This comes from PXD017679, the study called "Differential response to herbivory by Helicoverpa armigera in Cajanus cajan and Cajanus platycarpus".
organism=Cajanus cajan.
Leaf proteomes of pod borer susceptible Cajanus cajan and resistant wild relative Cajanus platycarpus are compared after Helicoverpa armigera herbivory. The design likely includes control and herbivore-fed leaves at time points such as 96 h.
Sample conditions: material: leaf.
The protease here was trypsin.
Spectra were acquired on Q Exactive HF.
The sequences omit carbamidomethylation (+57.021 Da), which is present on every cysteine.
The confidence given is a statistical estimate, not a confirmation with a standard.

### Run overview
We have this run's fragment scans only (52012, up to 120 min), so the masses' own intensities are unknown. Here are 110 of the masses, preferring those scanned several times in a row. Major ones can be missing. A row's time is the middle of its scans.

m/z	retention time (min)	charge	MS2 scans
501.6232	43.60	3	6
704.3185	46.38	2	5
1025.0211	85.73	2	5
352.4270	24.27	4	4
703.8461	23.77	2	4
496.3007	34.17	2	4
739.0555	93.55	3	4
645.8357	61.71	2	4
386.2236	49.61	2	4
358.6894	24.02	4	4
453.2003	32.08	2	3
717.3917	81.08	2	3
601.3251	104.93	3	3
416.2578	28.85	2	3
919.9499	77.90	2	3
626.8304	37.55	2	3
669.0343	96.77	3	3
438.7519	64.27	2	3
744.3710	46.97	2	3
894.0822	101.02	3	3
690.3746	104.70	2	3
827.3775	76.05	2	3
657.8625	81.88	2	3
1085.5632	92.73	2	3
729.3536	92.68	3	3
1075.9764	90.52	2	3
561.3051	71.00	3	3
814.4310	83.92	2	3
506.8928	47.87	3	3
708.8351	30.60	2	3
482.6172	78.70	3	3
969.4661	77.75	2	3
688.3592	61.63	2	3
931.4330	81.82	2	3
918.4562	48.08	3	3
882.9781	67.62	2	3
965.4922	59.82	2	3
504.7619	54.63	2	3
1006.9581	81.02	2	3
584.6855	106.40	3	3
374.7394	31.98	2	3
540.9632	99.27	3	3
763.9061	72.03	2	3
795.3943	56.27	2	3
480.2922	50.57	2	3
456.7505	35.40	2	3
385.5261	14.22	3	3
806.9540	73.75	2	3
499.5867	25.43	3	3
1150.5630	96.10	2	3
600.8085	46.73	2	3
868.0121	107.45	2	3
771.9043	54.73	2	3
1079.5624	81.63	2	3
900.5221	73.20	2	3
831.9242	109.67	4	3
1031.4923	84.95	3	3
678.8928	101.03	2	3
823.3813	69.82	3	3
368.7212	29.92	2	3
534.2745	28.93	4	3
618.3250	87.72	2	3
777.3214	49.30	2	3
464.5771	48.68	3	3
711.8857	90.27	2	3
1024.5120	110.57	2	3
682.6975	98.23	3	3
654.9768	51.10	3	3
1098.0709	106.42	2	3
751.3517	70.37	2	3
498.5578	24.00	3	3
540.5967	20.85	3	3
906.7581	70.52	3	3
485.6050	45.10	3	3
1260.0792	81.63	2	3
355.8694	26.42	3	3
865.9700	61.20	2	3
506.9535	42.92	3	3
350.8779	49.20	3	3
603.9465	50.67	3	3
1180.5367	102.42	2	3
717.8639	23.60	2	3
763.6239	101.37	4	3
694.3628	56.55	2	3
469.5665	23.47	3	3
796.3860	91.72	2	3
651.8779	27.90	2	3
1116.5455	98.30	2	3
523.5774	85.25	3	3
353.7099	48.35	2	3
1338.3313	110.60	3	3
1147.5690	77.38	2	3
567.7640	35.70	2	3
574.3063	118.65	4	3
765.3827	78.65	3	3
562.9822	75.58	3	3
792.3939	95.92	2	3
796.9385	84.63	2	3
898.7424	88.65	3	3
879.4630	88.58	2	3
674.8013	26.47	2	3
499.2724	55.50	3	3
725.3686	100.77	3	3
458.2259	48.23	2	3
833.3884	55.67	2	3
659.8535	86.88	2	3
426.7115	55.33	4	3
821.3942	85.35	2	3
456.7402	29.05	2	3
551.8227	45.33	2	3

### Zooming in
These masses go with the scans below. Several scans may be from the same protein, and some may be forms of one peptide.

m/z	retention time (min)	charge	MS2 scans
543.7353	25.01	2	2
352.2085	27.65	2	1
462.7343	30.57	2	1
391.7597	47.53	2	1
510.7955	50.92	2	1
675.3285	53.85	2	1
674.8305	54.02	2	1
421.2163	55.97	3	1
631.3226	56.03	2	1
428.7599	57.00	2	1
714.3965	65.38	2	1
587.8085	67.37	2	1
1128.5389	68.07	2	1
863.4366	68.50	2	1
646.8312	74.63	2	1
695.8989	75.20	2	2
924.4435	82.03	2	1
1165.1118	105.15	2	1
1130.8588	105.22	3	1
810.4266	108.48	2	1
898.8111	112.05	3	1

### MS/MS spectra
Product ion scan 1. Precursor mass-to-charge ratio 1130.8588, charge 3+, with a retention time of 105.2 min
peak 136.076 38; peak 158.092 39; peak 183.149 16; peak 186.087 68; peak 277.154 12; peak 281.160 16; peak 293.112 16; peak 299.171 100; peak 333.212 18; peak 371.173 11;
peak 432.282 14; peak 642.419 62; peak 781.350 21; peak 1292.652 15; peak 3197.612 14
First choice: NAIYEYFDTNYSNNFNKFDDLCPIVSVK
Estimated probability: 60%
Alternative assignments: none in contention
Source protein: phenylalanine--tRNA ligase (KK1_019602, A0A151TD69), if the peptide is right
What each peak is: immonium Y (136.076), a2 (158.092), b2 (186.087), internal IY (277.154), b3-H2O (281.160), internal YE (293.112), b3 (299.171), y3 (333.212), internal LCP (371.173), y4 (432.282), y6 (642.419), y11 (1292.652)

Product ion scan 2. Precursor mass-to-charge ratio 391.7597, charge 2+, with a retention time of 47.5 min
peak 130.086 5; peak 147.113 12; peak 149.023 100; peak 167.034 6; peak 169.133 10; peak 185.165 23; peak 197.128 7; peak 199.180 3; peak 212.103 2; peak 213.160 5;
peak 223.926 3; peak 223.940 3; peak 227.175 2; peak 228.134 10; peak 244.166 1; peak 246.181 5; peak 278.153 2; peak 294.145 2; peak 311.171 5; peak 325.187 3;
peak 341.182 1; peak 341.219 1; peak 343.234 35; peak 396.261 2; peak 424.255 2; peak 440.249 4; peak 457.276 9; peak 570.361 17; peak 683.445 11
First choice: VLLNPVK
Estimated probability: 99%
Alternative assignments: none in contention
Source protein: C-terminal processing peptidase (KK1_023163, A0A151T111)
What each peak is: y1-NH3 (130.086), y1 (147.113), internal PV-CO (169.133), a2 (185.165), internal PV (197.128), internal LL-CO (199.180), internal NP (212.103), b2 (213.160), internal LL (227.175), internal LN (228.134), y2 (246.181), internal NPV (311.171), internal LNP (325.187), internal LLN (341.219), y3 (343.234), internal LNPV (424.255), y4-NH3 (440.249), y4 (457.276), y5 (570.361), y6 (683.445)

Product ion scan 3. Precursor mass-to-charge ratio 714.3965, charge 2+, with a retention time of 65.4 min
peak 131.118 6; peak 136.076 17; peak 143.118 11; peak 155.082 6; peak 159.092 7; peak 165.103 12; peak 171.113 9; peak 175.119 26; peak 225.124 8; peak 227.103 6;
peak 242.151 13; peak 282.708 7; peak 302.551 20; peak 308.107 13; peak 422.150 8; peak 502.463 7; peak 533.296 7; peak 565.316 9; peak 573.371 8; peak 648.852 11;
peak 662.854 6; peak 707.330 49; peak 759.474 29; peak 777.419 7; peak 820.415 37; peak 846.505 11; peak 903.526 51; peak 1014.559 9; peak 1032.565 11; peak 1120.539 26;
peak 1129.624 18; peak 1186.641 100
First choice: LQGPEGSSVALTIR
Estimated probability: 99%
Alternative assignments: none in contention
Source protein: C-terminal processing peptidase (KK1_023163, A0A151T111)
What each peak is: internal VA-CO (143.118), internal GP (155.082), internal VA (171.113), y1 (175.119), b2-NH3 (225.124), internal PE (227.103), b2 (242.151), y11 2+ (565.316), y5 (573.371), y13-H2O 2+ (648.852), y7 (759.474), y8 (846.505), y9 (903.526), y10-H2O (1014.559), y10 (1032.565), y11 (1129.624), y12 (1186.641)
Probable co-eluting peptide: FCNWITSTENR/2 at m/z 714.32, with b2 (308.107), b3 (422.150), y6 (707.330), y7 (820.415), y9 (1120.539)

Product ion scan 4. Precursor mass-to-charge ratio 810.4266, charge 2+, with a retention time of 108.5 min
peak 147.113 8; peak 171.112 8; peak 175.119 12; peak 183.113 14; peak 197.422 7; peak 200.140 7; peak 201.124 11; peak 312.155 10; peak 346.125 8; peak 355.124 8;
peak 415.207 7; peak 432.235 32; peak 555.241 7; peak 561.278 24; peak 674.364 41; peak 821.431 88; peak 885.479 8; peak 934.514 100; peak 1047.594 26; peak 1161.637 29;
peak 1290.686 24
First choice: LSEENLLFLEAWR
Estimated probability: 99%
Alternative assignments: none in contention
Source protein: C-terminal processing peptidase (KK1_023163, A0A151T111)
What each peak is: y1 (175.119), b2-H2O (183.113), b2 (201.124), b3-H2O (312.155), internal SEE (346.125), y3-NH3 (415.207), y3 (432.235), b5-H2O (555.241), y4 (561.278), y5 (674.364), y6 (821.431), y7 (934.514), y8 (1047.594), y9 (1161.637), y10 (1290.686)

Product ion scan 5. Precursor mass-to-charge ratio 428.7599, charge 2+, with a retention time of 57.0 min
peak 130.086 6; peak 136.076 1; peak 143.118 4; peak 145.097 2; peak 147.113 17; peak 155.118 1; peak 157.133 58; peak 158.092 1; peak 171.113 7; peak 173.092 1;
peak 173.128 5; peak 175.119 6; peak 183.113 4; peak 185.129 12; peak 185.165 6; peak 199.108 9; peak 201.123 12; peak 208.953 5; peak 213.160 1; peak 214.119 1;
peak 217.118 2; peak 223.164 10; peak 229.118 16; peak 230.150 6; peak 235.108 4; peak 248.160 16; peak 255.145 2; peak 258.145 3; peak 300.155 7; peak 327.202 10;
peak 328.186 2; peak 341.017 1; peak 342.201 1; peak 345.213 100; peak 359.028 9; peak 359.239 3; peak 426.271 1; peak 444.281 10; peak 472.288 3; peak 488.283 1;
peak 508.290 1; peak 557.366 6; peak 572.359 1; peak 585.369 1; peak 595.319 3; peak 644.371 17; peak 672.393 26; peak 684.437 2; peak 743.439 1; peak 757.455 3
First choice: ALDLVPTK
Estimated probability: 99%
Alternative assignments: none in contention
Source protein: a variant or close relative of Fructose-1,6-bisphosphatase, cytosolic (KK1_027612, A0A151S6X5)
What each peak is: y1-NH3 (130.086), y1 (147.113), a2 (157.133), internal PT-CO (171.113), b2 (185.129), internal LV-CO (185.165), internal PT (199.108), internal LD-CO (201.123), internal LV (213.160), internal LD (229.118), y2-H2O (230.150), y2 (248.160), b3 (300.155), y3-H2O (327.202), y3-NH3 (328.186), internal LDL (342.201), y3 (345.213), y4-H2O (426.271), y4 (444.281), y5 (557.366), y6 (672.393)

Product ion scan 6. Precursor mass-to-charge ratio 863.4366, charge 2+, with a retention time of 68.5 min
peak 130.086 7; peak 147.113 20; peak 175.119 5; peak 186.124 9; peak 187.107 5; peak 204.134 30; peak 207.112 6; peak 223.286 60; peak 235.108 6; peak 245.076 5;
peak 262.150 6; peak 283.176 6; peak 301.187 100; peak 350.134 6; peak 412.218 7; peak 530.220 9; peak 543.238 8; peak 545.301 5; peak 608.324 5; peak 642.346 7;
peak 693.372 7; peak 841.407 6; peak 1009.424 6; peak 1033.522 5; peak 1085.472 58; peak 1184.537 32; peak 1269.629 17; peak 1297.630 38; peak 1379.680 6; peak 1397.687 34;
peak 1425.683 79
First choice: EDREPTIEDVLQPGK
Estimated probability: 99%
Alternative assignments: none in contention
Source protein: Fructose-1,6-bisphosphatase, cytosolic (KK1_027612, A0A151S6X5)
What each peak is: y1-NH3 (130.086), y1 (147.113), y2-H2O (186.124), y2-NH3 (187.107), y2 (204.134), b2 (245.076), y3-H2O (283.176), y3 (301.187), y4-NH3 (412.218), b4 (530.220), b9 2+ (543.238), b7 (841.407), b9 (1085.472), b10 (1184.537), a11 (1269.629), b11 (1297.630), a12 (1397.687), b12 (1425.683)

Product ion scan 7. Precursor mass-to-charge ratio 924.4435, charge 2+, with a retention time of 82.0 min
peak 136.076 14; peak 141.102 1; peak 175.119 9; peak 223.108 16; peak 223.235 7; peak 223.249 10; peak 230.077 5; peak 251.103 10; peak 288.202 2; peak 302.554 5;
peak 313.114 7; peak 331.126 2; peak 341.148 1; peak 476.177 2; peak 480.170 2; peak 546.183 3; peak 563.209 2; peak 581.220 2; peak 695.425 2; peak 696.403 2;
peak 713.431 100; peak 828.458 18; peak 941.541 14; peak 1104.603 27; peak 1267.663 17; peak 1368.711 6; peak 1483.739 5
First choice: SYNDTYYIDPQTVLR
Estimated probability: 99%
Alternative assignments: none in contention
Source protein: phenylalanine--tRNA ligase (KK1_019602, A0A151TD69)
What each peak is: immonium Y (136.076), y1 (175.119), a2 (223.108), internal ND (230.077), b2 (251.103), y2 (288.202), internal NDT-H2O (313.114), internal NDT (331.126), internal DPQ (341.148), b4 (480.170), b5-H2O (563.209), b5 (581.220), y6-H2O (695.425), y6-NH3 (696.403), y6 (713.431), y7 (828.458), y8 (941.541), y9 (1104.603), y10 (1267.663), y11 (1368.711), y12 (1483.739)

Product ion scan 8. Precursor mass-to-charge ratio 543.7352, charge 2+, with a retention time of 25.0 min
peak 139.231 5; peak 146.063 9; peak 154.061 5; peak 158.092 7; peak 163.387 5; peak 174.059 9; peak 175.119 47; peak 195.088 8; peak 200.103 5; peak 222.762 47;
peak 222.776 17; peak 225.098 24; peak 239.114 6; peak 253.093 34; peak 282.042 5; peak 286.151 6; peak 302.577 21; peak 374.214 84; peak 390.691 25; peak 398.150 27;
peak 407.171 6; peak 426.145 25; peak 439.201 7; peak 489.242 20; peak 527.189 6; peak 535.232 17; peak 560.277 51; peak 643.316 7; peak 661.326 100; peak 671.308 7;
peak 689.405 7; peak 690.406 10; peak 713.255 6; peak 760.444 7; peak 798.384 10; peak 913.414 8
First choice: (+42.01)-MDHTADAQR
Estimated probability: 99%
Alternative assignments: none in contention
Source protein: Fructose-1,6-bisphosphatase, cytosolic (KK1_027612, A0A151S6X5)
What each peak is: a1 (146.063), y1-NH3 (158.092), b1 (174.059), y1 (175.119), internal AQ (200.103), internal DH-CO (225.098), internal HT (239.114), internal DH (253.093), y2-NH3 (286.151), y3 (374.214), y7-H2O 2+ (390.691), a3 (398.150), b3 (426.145), y4 (489.242), b4 (527.189), y5 (560.277), y6-H2O (643.316), y6 (661.326), b6 (713.255), y7 (798.384), y8 (913.414)

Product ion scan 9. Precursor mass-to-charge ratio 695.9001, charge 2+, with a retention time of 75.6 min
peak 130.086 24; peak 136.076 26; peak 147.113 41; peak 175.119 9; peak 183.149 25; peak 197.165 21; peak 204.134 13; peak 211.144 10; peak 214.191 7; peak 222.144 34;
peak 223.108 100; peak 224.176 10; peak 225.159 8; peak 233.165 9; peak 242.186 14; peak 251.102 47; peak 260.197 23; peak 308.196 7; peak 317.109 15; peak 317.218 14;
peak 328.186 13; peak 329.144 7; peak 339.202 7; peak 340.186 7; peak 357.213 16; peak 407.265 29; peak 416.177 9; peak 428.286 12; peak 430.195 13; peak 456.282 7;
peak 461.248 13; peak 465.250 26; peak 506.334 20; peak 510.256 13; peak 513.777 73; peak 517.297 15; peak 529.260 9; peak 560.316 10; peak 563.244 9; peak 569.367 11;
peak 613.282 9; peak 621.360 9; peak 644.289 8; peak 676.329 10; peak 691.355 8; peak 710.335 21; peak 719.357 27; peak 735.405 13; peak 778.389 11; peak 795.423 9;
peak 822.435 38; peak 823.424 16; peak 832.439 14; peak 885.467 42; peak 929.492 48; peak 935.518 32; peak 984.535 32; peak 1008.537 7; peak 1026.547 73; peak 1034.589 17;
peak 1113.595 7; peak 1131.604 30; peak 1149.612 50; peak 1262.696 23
First choice: KLDVLSNDVFIK
Estimated probability: 99%
Alternative assignments: none in contention
Source protein: Fructose-1,6-bisphosphatase, cytosolic (KK1_027612, A0A151S6X5)
What each peak is: y1-NH3 (130.086), y1 (147.113), a2 (214.191), b2-H2O (224.176), b2-NH3 (225.159), b2 (242.186), y2 (260.197), internal SND (317.109), internal LDV (328.186), internal NDV (329.144), b3-H2O (339.202), b3-NH3 (340.186), b3 (357.213), y3 (407.265), internal SNDV (416.177), a4 (428.286), internal LSND (430.195), b4 (456.282), y4 (506.334), b5 (569.367), y5 (621.360), y6 (735.405), y7 (822.435), b8 (885.467), y8 (935.518), b9 (984.535), y9 (1034.589), b10-H2O (1113.595), b10 (1131.604), y10 (1149.612), y11 (1262.696)

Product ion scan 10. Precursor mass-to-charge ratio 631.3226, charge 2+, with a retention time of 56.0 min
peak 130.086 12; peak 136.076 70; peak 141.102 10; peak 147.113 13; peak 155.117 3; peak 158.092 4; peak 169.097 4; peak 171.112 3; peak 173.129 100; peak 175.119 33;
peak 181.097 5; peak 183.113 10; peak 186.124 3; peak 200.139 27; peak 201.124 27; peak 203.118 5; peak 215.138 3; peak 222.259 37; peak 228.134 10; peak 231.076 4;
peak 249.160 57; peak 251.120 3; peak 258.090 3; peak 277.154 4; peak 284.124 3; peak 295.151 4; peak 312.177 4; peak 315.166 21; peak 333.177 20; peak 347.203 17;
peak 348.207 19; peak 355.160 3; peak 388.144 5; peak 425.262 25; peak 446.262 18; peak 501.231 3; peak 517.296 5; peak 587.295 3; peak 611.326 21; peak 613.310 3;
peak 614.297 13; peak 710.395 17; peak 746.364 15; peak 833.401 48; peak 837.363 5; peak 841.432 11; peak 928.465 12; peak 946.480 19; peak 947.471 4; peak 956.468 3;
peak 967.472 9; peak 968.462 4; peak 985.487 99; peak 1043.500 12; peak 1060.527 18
First choice: YIGSMVADIHR
Estimated probability: 99%
Alternative assignments: none in contention
Source protein: a variant or close relative of Fructose-1,6-bisphosphatase, cytosolic (KK1_027612, A0A151S6X5)
What each peak is: immonium Y (136.076), y1-NH3 (158.092), internal IG (171.112), y1 (175.119), a2 (249.160), b2 (277.154), y2-NH3 (295.151), y2 (312.177), y3 (425.262), y5 (611.326), y6 (710.395), y7 (841.432), y8 (928.465), y9-H2O (967.472), y9-NH3 (968.462), y9 (985.487)

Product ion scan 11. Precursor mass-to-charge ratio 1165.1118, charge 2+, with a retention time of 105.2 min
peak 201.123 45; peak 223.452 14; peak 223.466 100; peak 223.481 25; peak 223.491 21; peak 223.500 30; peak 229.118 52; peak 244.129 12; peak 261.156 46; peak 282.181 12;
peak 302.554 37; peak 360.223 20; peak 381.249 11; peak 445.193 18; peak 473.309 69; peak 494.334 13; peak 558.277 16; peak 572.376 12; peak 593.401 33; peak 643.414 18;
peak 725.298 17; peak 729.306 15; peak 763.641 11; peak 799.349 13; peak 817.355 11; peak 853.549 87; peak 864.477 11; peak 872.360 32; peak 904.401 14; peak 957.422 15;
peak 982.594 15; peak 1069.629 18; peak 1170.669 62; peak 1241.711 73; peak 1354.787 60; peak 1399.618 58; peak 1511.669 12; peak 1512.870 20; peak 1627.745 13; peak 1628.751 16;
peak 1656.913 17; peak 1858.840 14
First choice: DILDTDGSSALATSEPLAVLVNK
Estimated probability: 99%
Alternative assignments: none in contention
Source protein: C-terminal processing peptidase (KK1_023163, A0A151T111)
What each peak is: a2 (201.123), b2 (229.118), y2-NH3 (244.129), y2 (261.156), internal PLA (282.181), y3 (360.223), internal PLAV (381.249), internal LDTD (445.193), y4 (473.309), internal PLAVL (494.334), b5 (558.277), y5 (572.376), internal PLAVLV (593.401), y6 (643.414), b8-H2O (799.349), b8 (817.355), y8 (853.549), b10-H2O (957.422), y9 (982.594), y10 (1069.629), y11 (1170.669), y12 (1241.711), y13 (1354.787), y15 (1512.870), y17 (1656.913)
Probable co-eluting peptide: LNSGVMVVEPSETLFNDMMSK/2 at m/z 1164.55, with y6 (725.298), y7 (872.360), y12 (1399.618), y14 (1627.745)

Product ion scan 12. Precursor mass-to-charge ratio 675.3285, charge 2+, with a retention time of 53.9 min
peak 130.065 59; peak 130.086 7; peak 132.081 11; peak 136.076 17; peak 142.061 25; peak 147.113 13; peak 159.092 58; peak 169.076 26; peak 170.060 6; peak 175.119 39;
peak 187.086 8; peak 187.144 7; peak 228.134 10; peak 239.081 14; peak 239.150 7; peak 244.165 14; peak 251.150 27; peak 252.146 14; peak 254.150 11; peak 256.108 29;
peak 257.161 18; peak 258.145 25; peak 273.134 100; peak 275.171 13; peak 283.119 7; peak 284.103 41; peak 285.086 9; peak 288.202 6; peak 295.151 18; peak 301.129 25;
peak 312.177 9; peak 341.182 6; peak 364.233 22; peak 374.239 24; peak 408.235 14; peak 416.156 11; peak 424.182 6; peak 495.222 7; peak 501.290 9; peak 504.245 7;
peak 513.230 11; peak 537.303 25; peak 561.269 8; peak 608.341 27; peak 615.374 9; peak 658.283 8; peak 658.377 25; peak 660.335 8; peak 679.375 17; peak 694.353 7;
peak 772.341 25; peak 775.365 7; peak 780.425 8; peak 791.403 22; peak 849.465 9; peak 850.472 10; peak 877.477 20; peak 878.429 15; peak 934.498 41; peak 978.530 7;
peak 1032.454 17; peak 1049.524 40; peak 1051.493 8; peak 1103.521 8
First choice: NWDGPTAAYVQK
Estimated probability: 99%
Alternative assignments: none in contention
Source protein: a variant or close relative of Fructose-1,6-bisphosphatase, cytosolic (KK1_027612, A0A151S6X5)
What each peak is: y1-NH3 (130.086), immonium Y (136.076), y1 (147.113), immonium W (159.092), internal VQ (228.134), y2-H2O (257.161), y2-NH3 (258.145), a2 (273.134), y2 (275.171), b2-H2O (283.119), b2-NH3 (284.103), b2 (301.129), internal PTAA (341.182), y3 (374.239), b3 (416.156), internal PTAAY (504.245), y4 (537.303), y5 (608.341), y6 (679.375), y7 (780.425), y8 (877.477), y9 (934.498), y10 (1049.524)

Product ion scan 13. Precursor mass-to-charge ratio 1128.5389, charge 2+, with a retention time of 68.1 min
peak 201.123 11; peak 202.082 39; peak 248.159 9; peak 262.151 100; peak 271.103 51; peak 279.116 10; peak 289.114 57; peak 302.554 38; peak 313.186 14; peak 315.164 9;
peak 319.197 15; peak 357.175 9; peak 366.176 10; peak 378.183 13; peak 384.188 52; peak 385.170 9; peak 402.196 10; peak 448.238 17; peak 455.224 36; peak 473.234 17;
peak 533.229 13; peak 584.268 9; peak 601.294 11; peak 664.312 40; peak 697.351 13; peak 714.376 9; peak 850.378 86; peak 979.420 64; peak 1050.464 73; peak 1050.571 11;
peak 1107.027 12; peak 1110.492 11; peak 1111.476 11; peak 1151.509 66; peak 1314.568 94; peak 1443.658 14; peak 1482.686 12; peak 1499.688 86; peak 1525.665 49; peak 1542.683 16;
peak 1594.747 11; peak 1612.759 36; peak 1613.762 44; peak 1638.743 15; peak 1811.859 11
First choice: none found

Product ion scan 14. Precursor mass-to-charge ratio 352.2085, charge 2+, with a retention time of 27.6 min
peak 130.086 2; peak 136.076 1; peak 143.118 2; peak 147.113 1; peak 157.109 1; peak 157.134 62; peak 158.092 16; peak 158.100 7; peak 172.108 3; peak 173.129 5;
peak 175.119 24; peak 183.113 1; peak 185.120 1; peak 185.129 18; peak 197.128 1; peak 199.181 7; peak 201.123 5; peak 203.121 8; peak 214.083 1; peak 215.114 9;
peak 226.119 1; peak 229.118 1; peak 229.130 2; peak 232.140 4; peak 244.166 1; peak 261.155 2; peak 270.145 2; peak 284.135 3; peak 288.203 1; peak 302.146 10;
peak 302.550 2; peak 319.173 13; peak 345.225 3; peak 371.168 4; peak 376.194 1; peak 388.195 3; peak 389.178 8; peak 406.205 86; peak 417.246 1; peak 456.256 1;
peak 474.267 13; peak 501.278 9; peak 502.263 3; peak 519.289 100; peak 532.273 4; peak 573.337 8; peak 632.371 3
First choice: ALISSGR
Estimated probability: 99%
Alternative assignments: none in contention
Source protein: Fructose-1,6-bisphosphatase, cytosolic (KK1_027612, A0A151S6X5)
What each peak is: y1-H2O (157.109), a2 (157.134), y1-NH3 (158.092), internal IS-CO (173.129), y1 (175.119), internal IS-H2O (183.113), b2 (185.129), internal IS (201.123), y2-NH3 (215.114), y2 (232.140), y3-NH3 (302.146), y3 (319.173), y4-H2O (388.195), y4-NH3 (389.178), y4 (406.205), y5-H2O (501.278), y5-NH3 (502.263), y5 (519.289), y6 (632.371)

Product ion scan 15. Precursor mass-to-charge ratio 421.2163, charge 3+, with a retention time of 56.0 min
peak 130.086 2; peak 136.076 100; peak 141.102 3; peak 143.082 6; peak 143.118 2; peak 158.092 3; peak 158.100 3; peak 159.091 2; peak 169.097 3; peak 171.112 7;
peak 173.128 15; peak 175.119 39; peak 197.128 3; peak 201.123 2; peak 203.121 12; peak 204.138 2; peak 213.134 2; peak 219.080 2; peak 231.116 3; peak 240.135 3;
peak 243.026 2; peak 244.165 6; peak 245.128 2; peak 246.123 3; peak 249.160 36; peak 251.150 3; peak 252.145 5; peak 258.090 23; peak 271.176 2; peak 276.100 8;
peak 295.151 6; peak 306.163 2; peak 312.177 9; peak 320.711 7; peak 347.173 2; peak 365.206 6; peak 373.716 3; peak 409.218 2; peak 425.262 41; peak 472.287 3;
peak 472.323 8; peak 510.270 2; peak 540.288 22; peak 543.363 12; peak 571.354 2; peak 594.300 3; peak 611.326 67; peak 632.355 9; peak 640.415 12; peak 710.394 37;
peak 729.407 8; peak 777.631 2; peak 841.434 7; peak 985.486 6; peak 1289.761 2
The same neutral mass as scan 10, at another charge and at about the same time. The peaks in common include scan 10's y1, y2, y3, y5, y6, y7 and y9.
First choice: YIGSMVADIHR
Estimated probability: 99%
Alternative assignments: none in contention
Source protein: a variant or close relative of Fructose-1,6-bisphosphatase, cytosolic (KK1_027612, A0A151S6X5)
What each peak is: immonium Y (136.076), internal IG-CO (143.118), y1-NH3 (158.092), internal IG (171.112), y1 (175.119), internal MV-CO (203.121), y3 2+ (213.134), internal SM (219.080), internal MV (231.116), a2 (249.160), internal IH (251.150), internal GSM-H2O (258.090), internal GSM (276.100), y2-NH3 (295.151), y5 2+ (306.163), y2 (312.177), y3 (425.262), y4 (540.288), y5-NH3 (594.300), y5 (611.326), y6 (710.394), y7 (841.434), y9 (985.486)

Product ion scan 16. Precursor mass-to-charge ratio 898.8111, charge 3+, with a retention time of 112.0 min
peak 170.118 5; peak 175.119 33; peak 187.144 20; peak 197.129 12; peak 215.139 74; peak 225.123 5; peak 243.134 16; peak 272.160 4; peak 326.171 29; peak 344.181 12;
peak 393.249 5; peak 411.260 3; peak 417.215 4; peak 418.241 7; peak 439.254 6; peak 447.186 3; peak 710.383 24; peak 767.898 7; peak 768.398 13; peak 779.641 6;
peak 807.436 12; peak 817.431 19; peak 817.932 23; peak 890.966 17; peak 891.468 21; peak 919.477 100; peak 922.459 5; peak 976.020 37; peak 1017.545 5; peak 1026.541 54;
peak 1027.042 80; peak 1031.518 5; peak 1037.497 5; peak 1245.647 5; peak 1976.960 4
First choice: none found

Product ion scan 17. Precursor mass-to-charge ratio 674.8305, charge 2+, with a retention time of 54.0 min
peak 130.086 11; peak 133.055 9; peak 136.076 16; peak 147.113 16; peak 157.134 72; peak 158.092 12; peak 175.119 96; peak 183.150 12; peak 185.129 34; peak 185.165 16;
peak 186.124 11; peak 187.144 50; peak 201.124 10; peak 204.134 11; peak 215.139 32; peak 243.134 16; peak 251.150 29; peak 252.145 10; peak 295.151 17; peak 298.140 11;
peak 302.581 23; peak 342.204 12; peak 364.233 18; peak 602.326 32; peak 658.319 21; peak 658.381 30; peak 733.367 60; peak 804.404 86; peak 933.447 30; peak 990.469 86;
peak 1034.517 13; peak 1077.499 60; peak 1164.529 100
First choice: ALSSGEAMENLAR
Estimated probability: 99%
Alternative assignments: none in contention
Source protein: Uncharacterized protein (KK1_005235, A0A151U014)
What each peak is: a2 (157.134), y1-NH3 (158.092), y1 (175.119), b2 (185.129), internal LS (201.124), y5 (602.326), y6 (733.367), y7 (804.404), y8 (933.447), y9 (990.469), y10 (1077.499), y11 (1164.529)

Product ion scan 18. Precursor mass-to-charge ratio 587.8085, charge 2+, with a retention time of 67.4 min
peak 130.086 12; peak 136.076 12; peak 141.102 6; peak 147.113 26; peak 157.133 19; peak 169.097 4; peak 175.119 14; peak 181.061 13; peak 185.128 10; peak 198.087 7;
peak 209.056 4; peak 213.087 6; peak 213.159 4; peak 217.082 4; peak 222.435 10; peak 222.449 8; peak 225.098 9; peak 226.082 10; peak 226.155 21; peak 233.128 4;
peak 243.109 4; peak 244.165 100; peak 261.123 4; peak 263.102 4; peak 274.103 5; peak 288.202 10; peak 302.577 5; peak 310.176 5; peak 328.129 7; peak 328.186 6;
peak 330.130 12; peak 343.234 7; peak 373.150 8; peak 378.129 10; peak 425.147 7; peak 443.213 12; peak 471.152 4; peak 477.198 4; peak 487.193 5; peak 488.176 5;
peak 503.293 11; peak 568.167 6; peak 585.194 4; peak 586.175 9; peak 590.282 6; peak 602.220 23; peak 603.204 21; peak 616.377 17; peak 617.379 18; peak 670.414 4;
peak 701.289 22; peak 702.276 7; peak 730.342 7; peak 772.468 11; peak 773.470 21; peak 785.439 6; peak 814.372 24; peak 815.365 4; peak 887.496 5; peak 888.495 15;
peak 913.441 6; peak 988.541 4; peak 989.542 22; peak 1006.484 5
First choice: QNFDDVLVPK
Estimated probability: 99%
Alternative assignments: none in contention
Source protein: phenylalanine--tRNA ligase (KK1_019602, A0A151TD69)
What each peak is: y1-NH3 (130.086), y1 (147.113), internal VL (213.159), b2-H2O (225.098), b2-NH3 (226.082), y2-H2O (226.155), b2 (243.109), y2 (244.165), internal FD (263.102), internal DVL (328.186), internal DDV (330.130), y3 (343.234), b3-NH3 (373.150), internal FDD (378.129), internal DDVL (443.213), internal FDDV (477.198), b4-H2O (487.193), b4-NH3 (488.176), b5-H2O (602.220), b5-NH3 (603.204), y6 (670.414), b6-H2O (701.289), b6-NH3 (702.276), y7 (785.439), b7-H2O (814.372), b8-H2O (913.441)

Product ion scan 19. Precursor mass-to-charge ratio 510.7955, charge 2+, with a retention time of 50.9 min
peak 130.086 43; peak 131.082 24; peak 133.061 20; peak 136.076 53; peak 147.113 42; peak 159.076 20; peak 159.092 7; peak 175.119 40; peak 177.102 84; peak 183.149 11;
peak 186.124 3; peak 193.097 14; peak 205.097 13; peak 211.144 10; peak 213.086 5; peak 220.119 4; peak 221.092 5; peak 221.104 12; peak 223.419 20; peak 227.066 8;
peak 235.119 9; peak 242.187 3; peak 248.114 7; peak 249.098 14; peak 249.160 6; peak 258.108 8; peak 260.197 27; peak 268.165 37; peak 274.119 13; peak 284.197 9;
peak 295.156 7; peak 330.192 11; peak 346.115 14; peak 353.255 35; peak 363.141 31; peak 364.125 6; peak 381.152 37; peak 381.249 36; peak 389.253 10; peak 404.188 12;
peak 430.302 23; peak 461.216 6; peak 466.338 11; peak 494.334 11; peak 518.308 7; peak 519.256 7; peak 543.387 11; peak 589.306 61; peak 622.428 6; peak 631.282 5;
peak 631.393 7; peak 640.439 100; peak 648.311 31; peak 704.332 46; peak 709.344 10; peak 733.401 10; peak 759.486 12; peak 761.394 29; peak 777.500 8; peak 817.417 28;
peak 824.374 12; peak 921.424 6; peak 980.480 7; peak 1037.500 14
First choice: DQHPLGILK
Estimated probability: 99%
Alternative assignments: none in contention
Source protein: phenylalanine--tRNA ligase (KK1_019602, A0A151TD69)
What each peak is: y1-NH3 (130.086), y1 (147.113), b2-NH3 (227.066), y2-H2O (242.187), y2 (260.197), internal PLG (268.165), internal LGI (284.197), b3-H2O (363.141), b3-NH3 (364.125), b3 (381.152), internal PLGI (381.249), y7 2+ (389.253), y4 (430.302), internal PLGIL (494.334), y5 (543.387), b6-NH3 (631.282), y6 (640.439), b6 (648.311), a7 (733.401), b7 (761.394), y7 (777.500)
Probable co-eluting peptide: GFSAEGYIDGKNDR/3 at m/z 510.24, with y1 (175.119), b2 (205.097), y3 (404.188), y5 (589.306), y6 (704.332), y7 (817.417), y8 (980.480), y9 (1037.500)

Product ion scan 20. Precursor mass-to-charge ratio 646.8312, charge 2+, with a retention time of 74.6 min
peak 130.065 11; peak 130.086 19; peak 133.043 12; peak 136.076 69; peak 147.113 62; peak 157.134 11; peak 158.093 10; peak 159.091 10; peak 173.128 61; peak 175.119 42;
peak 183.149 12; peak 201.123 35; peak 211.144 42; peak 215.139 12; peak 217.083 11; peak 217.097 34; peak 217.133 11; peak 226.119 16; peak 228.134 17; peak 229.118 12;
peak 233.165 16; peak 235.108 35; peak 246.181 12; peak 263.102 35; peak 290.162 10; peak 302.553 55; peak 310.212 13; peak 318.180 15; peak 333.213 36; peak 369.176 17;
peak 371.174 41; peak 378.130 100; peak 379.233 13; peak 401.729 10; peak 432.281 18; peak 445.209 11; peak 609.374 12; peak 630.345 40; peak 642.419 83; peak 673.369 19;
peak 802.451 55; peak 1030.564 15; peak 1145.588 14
First choice: FDDLCPIVSVK
Estimated probability: 99%
Alternative assignments: none in contention
Source protein: phenylalanine--tRNA ligase (KK1_019602, A0A151TD69)
What each peak is: y1-NH3 (130.086), immonium C(cam) (133.043), y1 (147.113), internal PI-CO (183.149), internal DL-CO (201.123), internal PI (211.144), internal DL (229.118), a2 (235.108), y2 (246.181), b2 (263.102), internal PIV (310.212), y3 (333.213), internal LCP (371.174), b3 (378.130), y7 2+ (401.729), y4 (432.281), y6 (642.419), y7 (802.451), y9 (1030.564), y10 (1145.588)

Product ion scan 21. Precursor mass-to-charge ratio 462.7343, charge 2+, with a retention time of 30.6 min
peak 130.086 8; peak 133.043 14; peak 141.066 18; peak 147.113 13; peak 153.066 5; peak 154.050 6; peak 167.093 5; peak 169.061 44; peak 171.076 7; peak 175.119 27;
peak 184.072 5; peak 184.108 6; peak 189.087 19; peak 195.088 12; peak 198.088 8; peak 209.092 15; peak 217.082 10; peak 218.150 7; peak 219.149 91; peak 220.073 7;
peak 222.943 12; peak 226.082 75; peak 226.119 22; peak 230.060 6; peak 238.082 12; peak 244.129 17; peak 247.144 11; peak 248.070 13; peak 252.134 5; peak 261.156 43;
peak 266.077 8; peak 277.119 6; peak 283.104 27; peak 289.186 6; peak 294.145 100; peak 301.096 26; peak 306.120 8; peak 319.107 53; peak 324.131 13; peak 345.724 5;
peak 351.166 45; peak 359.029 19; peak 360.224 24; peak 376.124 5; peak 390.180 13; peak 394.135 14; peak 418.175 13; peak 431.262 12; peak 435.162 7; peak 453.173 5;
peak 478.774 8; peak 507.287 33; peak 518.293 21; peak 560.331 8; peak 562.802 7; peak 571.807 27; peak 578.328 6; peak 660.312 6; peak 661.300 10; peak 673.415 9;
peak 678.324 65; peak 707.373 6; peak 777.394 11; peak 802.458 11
First choice: FVCSAVNK
Estimated probability: 99%
Alternative assignments: none in contention
Source protein: Fructose-1,6-bisphosphatase, cytosolic (KK1_027612, A0A151S6X5)
What each peak is: y1-NH3 (130.086), immonium C(cam) (133.043), y1 (147.113), a2 (219.149), y2-NH3 (244.129), b2 (247.144), y2 (261.156), internal CSA-H2O (301.096), internal CSA (319.107), y3 (360.224), internal VCSA (418.175), y4 (431.262), y5 (518.293), y6-H2O (660.312), y6-NH3 (661.300), y6 (678.324), y7 (777.394)

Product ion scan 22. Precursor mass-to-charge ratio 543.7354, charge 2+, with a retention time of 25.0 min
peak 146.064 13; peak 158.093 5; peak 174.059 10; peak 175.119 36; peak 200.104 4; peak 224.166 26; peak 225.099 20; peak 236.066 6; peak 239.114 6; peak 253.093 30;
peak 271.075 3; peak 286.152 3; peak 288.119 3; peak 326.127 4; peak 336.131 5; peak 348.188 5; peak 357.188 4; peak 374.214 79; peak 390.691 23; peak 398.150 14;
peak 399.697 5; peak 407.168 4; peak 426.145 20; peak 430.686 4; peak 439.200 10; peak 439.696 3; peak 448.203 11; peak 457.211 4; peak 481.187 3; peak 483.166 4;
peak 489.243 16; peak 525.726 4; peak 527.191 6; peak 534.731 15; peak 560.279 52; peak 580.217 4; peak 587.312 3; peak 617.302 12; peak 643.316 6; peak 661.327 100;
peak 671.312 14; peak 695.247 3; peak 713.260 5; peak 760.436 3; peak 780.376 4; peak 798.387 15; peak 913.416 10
Same precursor as scan 8 and at about the same time. The peaks in common include that scan's b6, y1, y3, y4, y5, y6, y7 and y8.
First choice: (+42.01)-MDHTADAQR
Estimated probability: 99%
Alternative assignments: none in contention
Source protein: Fructose-1,6-bisphosphatase, cytosolic (KK1_027612, A0A151S6X5)
What each peak is: a1 (146.064), y1-NH3 (158.093), b1 (174.059), y1 (175.119), internal AQ (200.104), internal DH-CO (225.099), internal HT (239.114), internal DH (253.093), b2-H2O (271.075), y2-NH3 (286.152), internal TAD (288.119), y3-NH3 (357.188), y3 (374.214), y7-H2O 2+ (390.691), a3 (398.150), y7 2+ (399.697), b3 (426.145), y8-H2O 2+ (448.203), y8 2+ (457.211), y4 (489.243), b4 (527.191), precursor-H2O 2+ (534.731), y5 (560.279), b5-H2O (580.217), y6-H2O (643.316), y6 (661.327), b6-H2O (695.247), b6 (713.260), y7-H2O (780.376), y7 (798.387), y8 (913.416)

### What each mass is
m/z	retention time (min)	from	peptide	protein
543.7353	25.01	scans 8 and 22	(+42.01)-MDHTADAQR	Fructose-1,6-bisphosphatase, cytosolic (A0A151S6X5)
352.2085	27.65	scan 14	ALISSGR	Fructose-1,6-bisphosphatase, cytosolic (A0A151S6X5)
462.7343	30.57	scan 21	FVCSAVNK	Fructose-1,6-bisphosphatase, cytosolic (A0A151S6X5)
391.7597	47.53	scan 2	VLLNPVK	C-terminal processing peptidase (A0A151T111)
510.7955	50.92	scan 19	DQHPLGILK	phenylalanine--tRNA ligase (A0A151TD69)
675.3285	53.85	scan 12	NWDGPTAAYVQK	a variant or close relative of Fructose-1,6-bisphosphatase, cytosolic (A0A151S6X5)
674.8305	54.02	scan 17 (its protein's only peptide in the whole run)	ALSSGEAMENLAR	Uncharacterized protein (A0A151U014) (rests on one peptide)
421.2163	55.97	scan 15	YIGSMVADIHR	a variant or close relative of Fructose-1,6-bisphosphatase, cytosolic (A0A151S6X5)
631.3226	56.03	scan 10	YIGSMVADIHR	a variant or close relative of Fructose-1,6-bisphosphatase, cytosolic (A0A151S6X5)
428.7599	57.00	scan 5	ALDLVPTK	a variant or close relative of Fructose-1,6-bisphosphatase, cytosolic (A0A151S6X5)
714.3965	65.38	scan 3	LQGPEGSSVALTIR	C-terminal processing peptidase (A0A151T111)
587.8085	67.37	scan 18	QNFDDVLVPK	phenylalanine--tRNA ligase (A0A151TD69)
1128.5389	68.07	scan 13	unknown	-
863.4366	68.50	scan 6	EDREPTIEDVLQPGK	Fructose-1,6-bisphosphatase, cytosolic (A0A151S6X5)
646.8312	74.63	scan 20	FDDLCPIVSVK	phenylalanine--tRNA ligase (A0A151TD69)
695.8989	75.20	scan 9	KLDVLSNDVFIK	Fructose-1,6-bisphosphatase, cytosolic (A0A151S6X5)
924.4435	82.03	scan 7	SYNDTYYIDPQTVLR	phenylalanine--tRNA ligase (A0A151TD69)
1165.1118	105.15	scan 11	DILDTDGSSALATSEPLAVLVNK	C-terminal processing peptidase (A0A151T111)
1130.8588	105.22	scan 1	NAIYEYFDTNYSNNFNKFDDLCPIVSVK (uncertain)	phenylalanine--tRNA ligase (A0A151TD69), if the peptide is right
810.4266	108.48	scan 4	LSEENLLFLEAWR	C-terminal processing peptidase (A0A151T111)
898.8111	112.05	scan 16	unknown	-

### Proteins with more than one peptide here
- Scans 2, 3, 4 and 11: 4 peptides of C-terminal processing peptidase (KK1_023163, A0A151T111). These scans cover residues 143-155, 287-300, 315-321 and 407-429 of its 531 residues.
- Scans 5, 6, 8, 9, 10, 12, 14, 15, 21 and 22: 8 peptides of Fructose-1,6-bisphosphatase, cytosolic (KK1_027612, A0A151S6X5) or of its close relatives.
- Scans 7, 18, 19 and 20: 4 peptides of phenylalanine--tRNA ligase (KK1_019602, A0A151TD69). These scans cover residues 94-102, 120-140 and 146-160 of its 429 residues. Scan 1 may belong here too.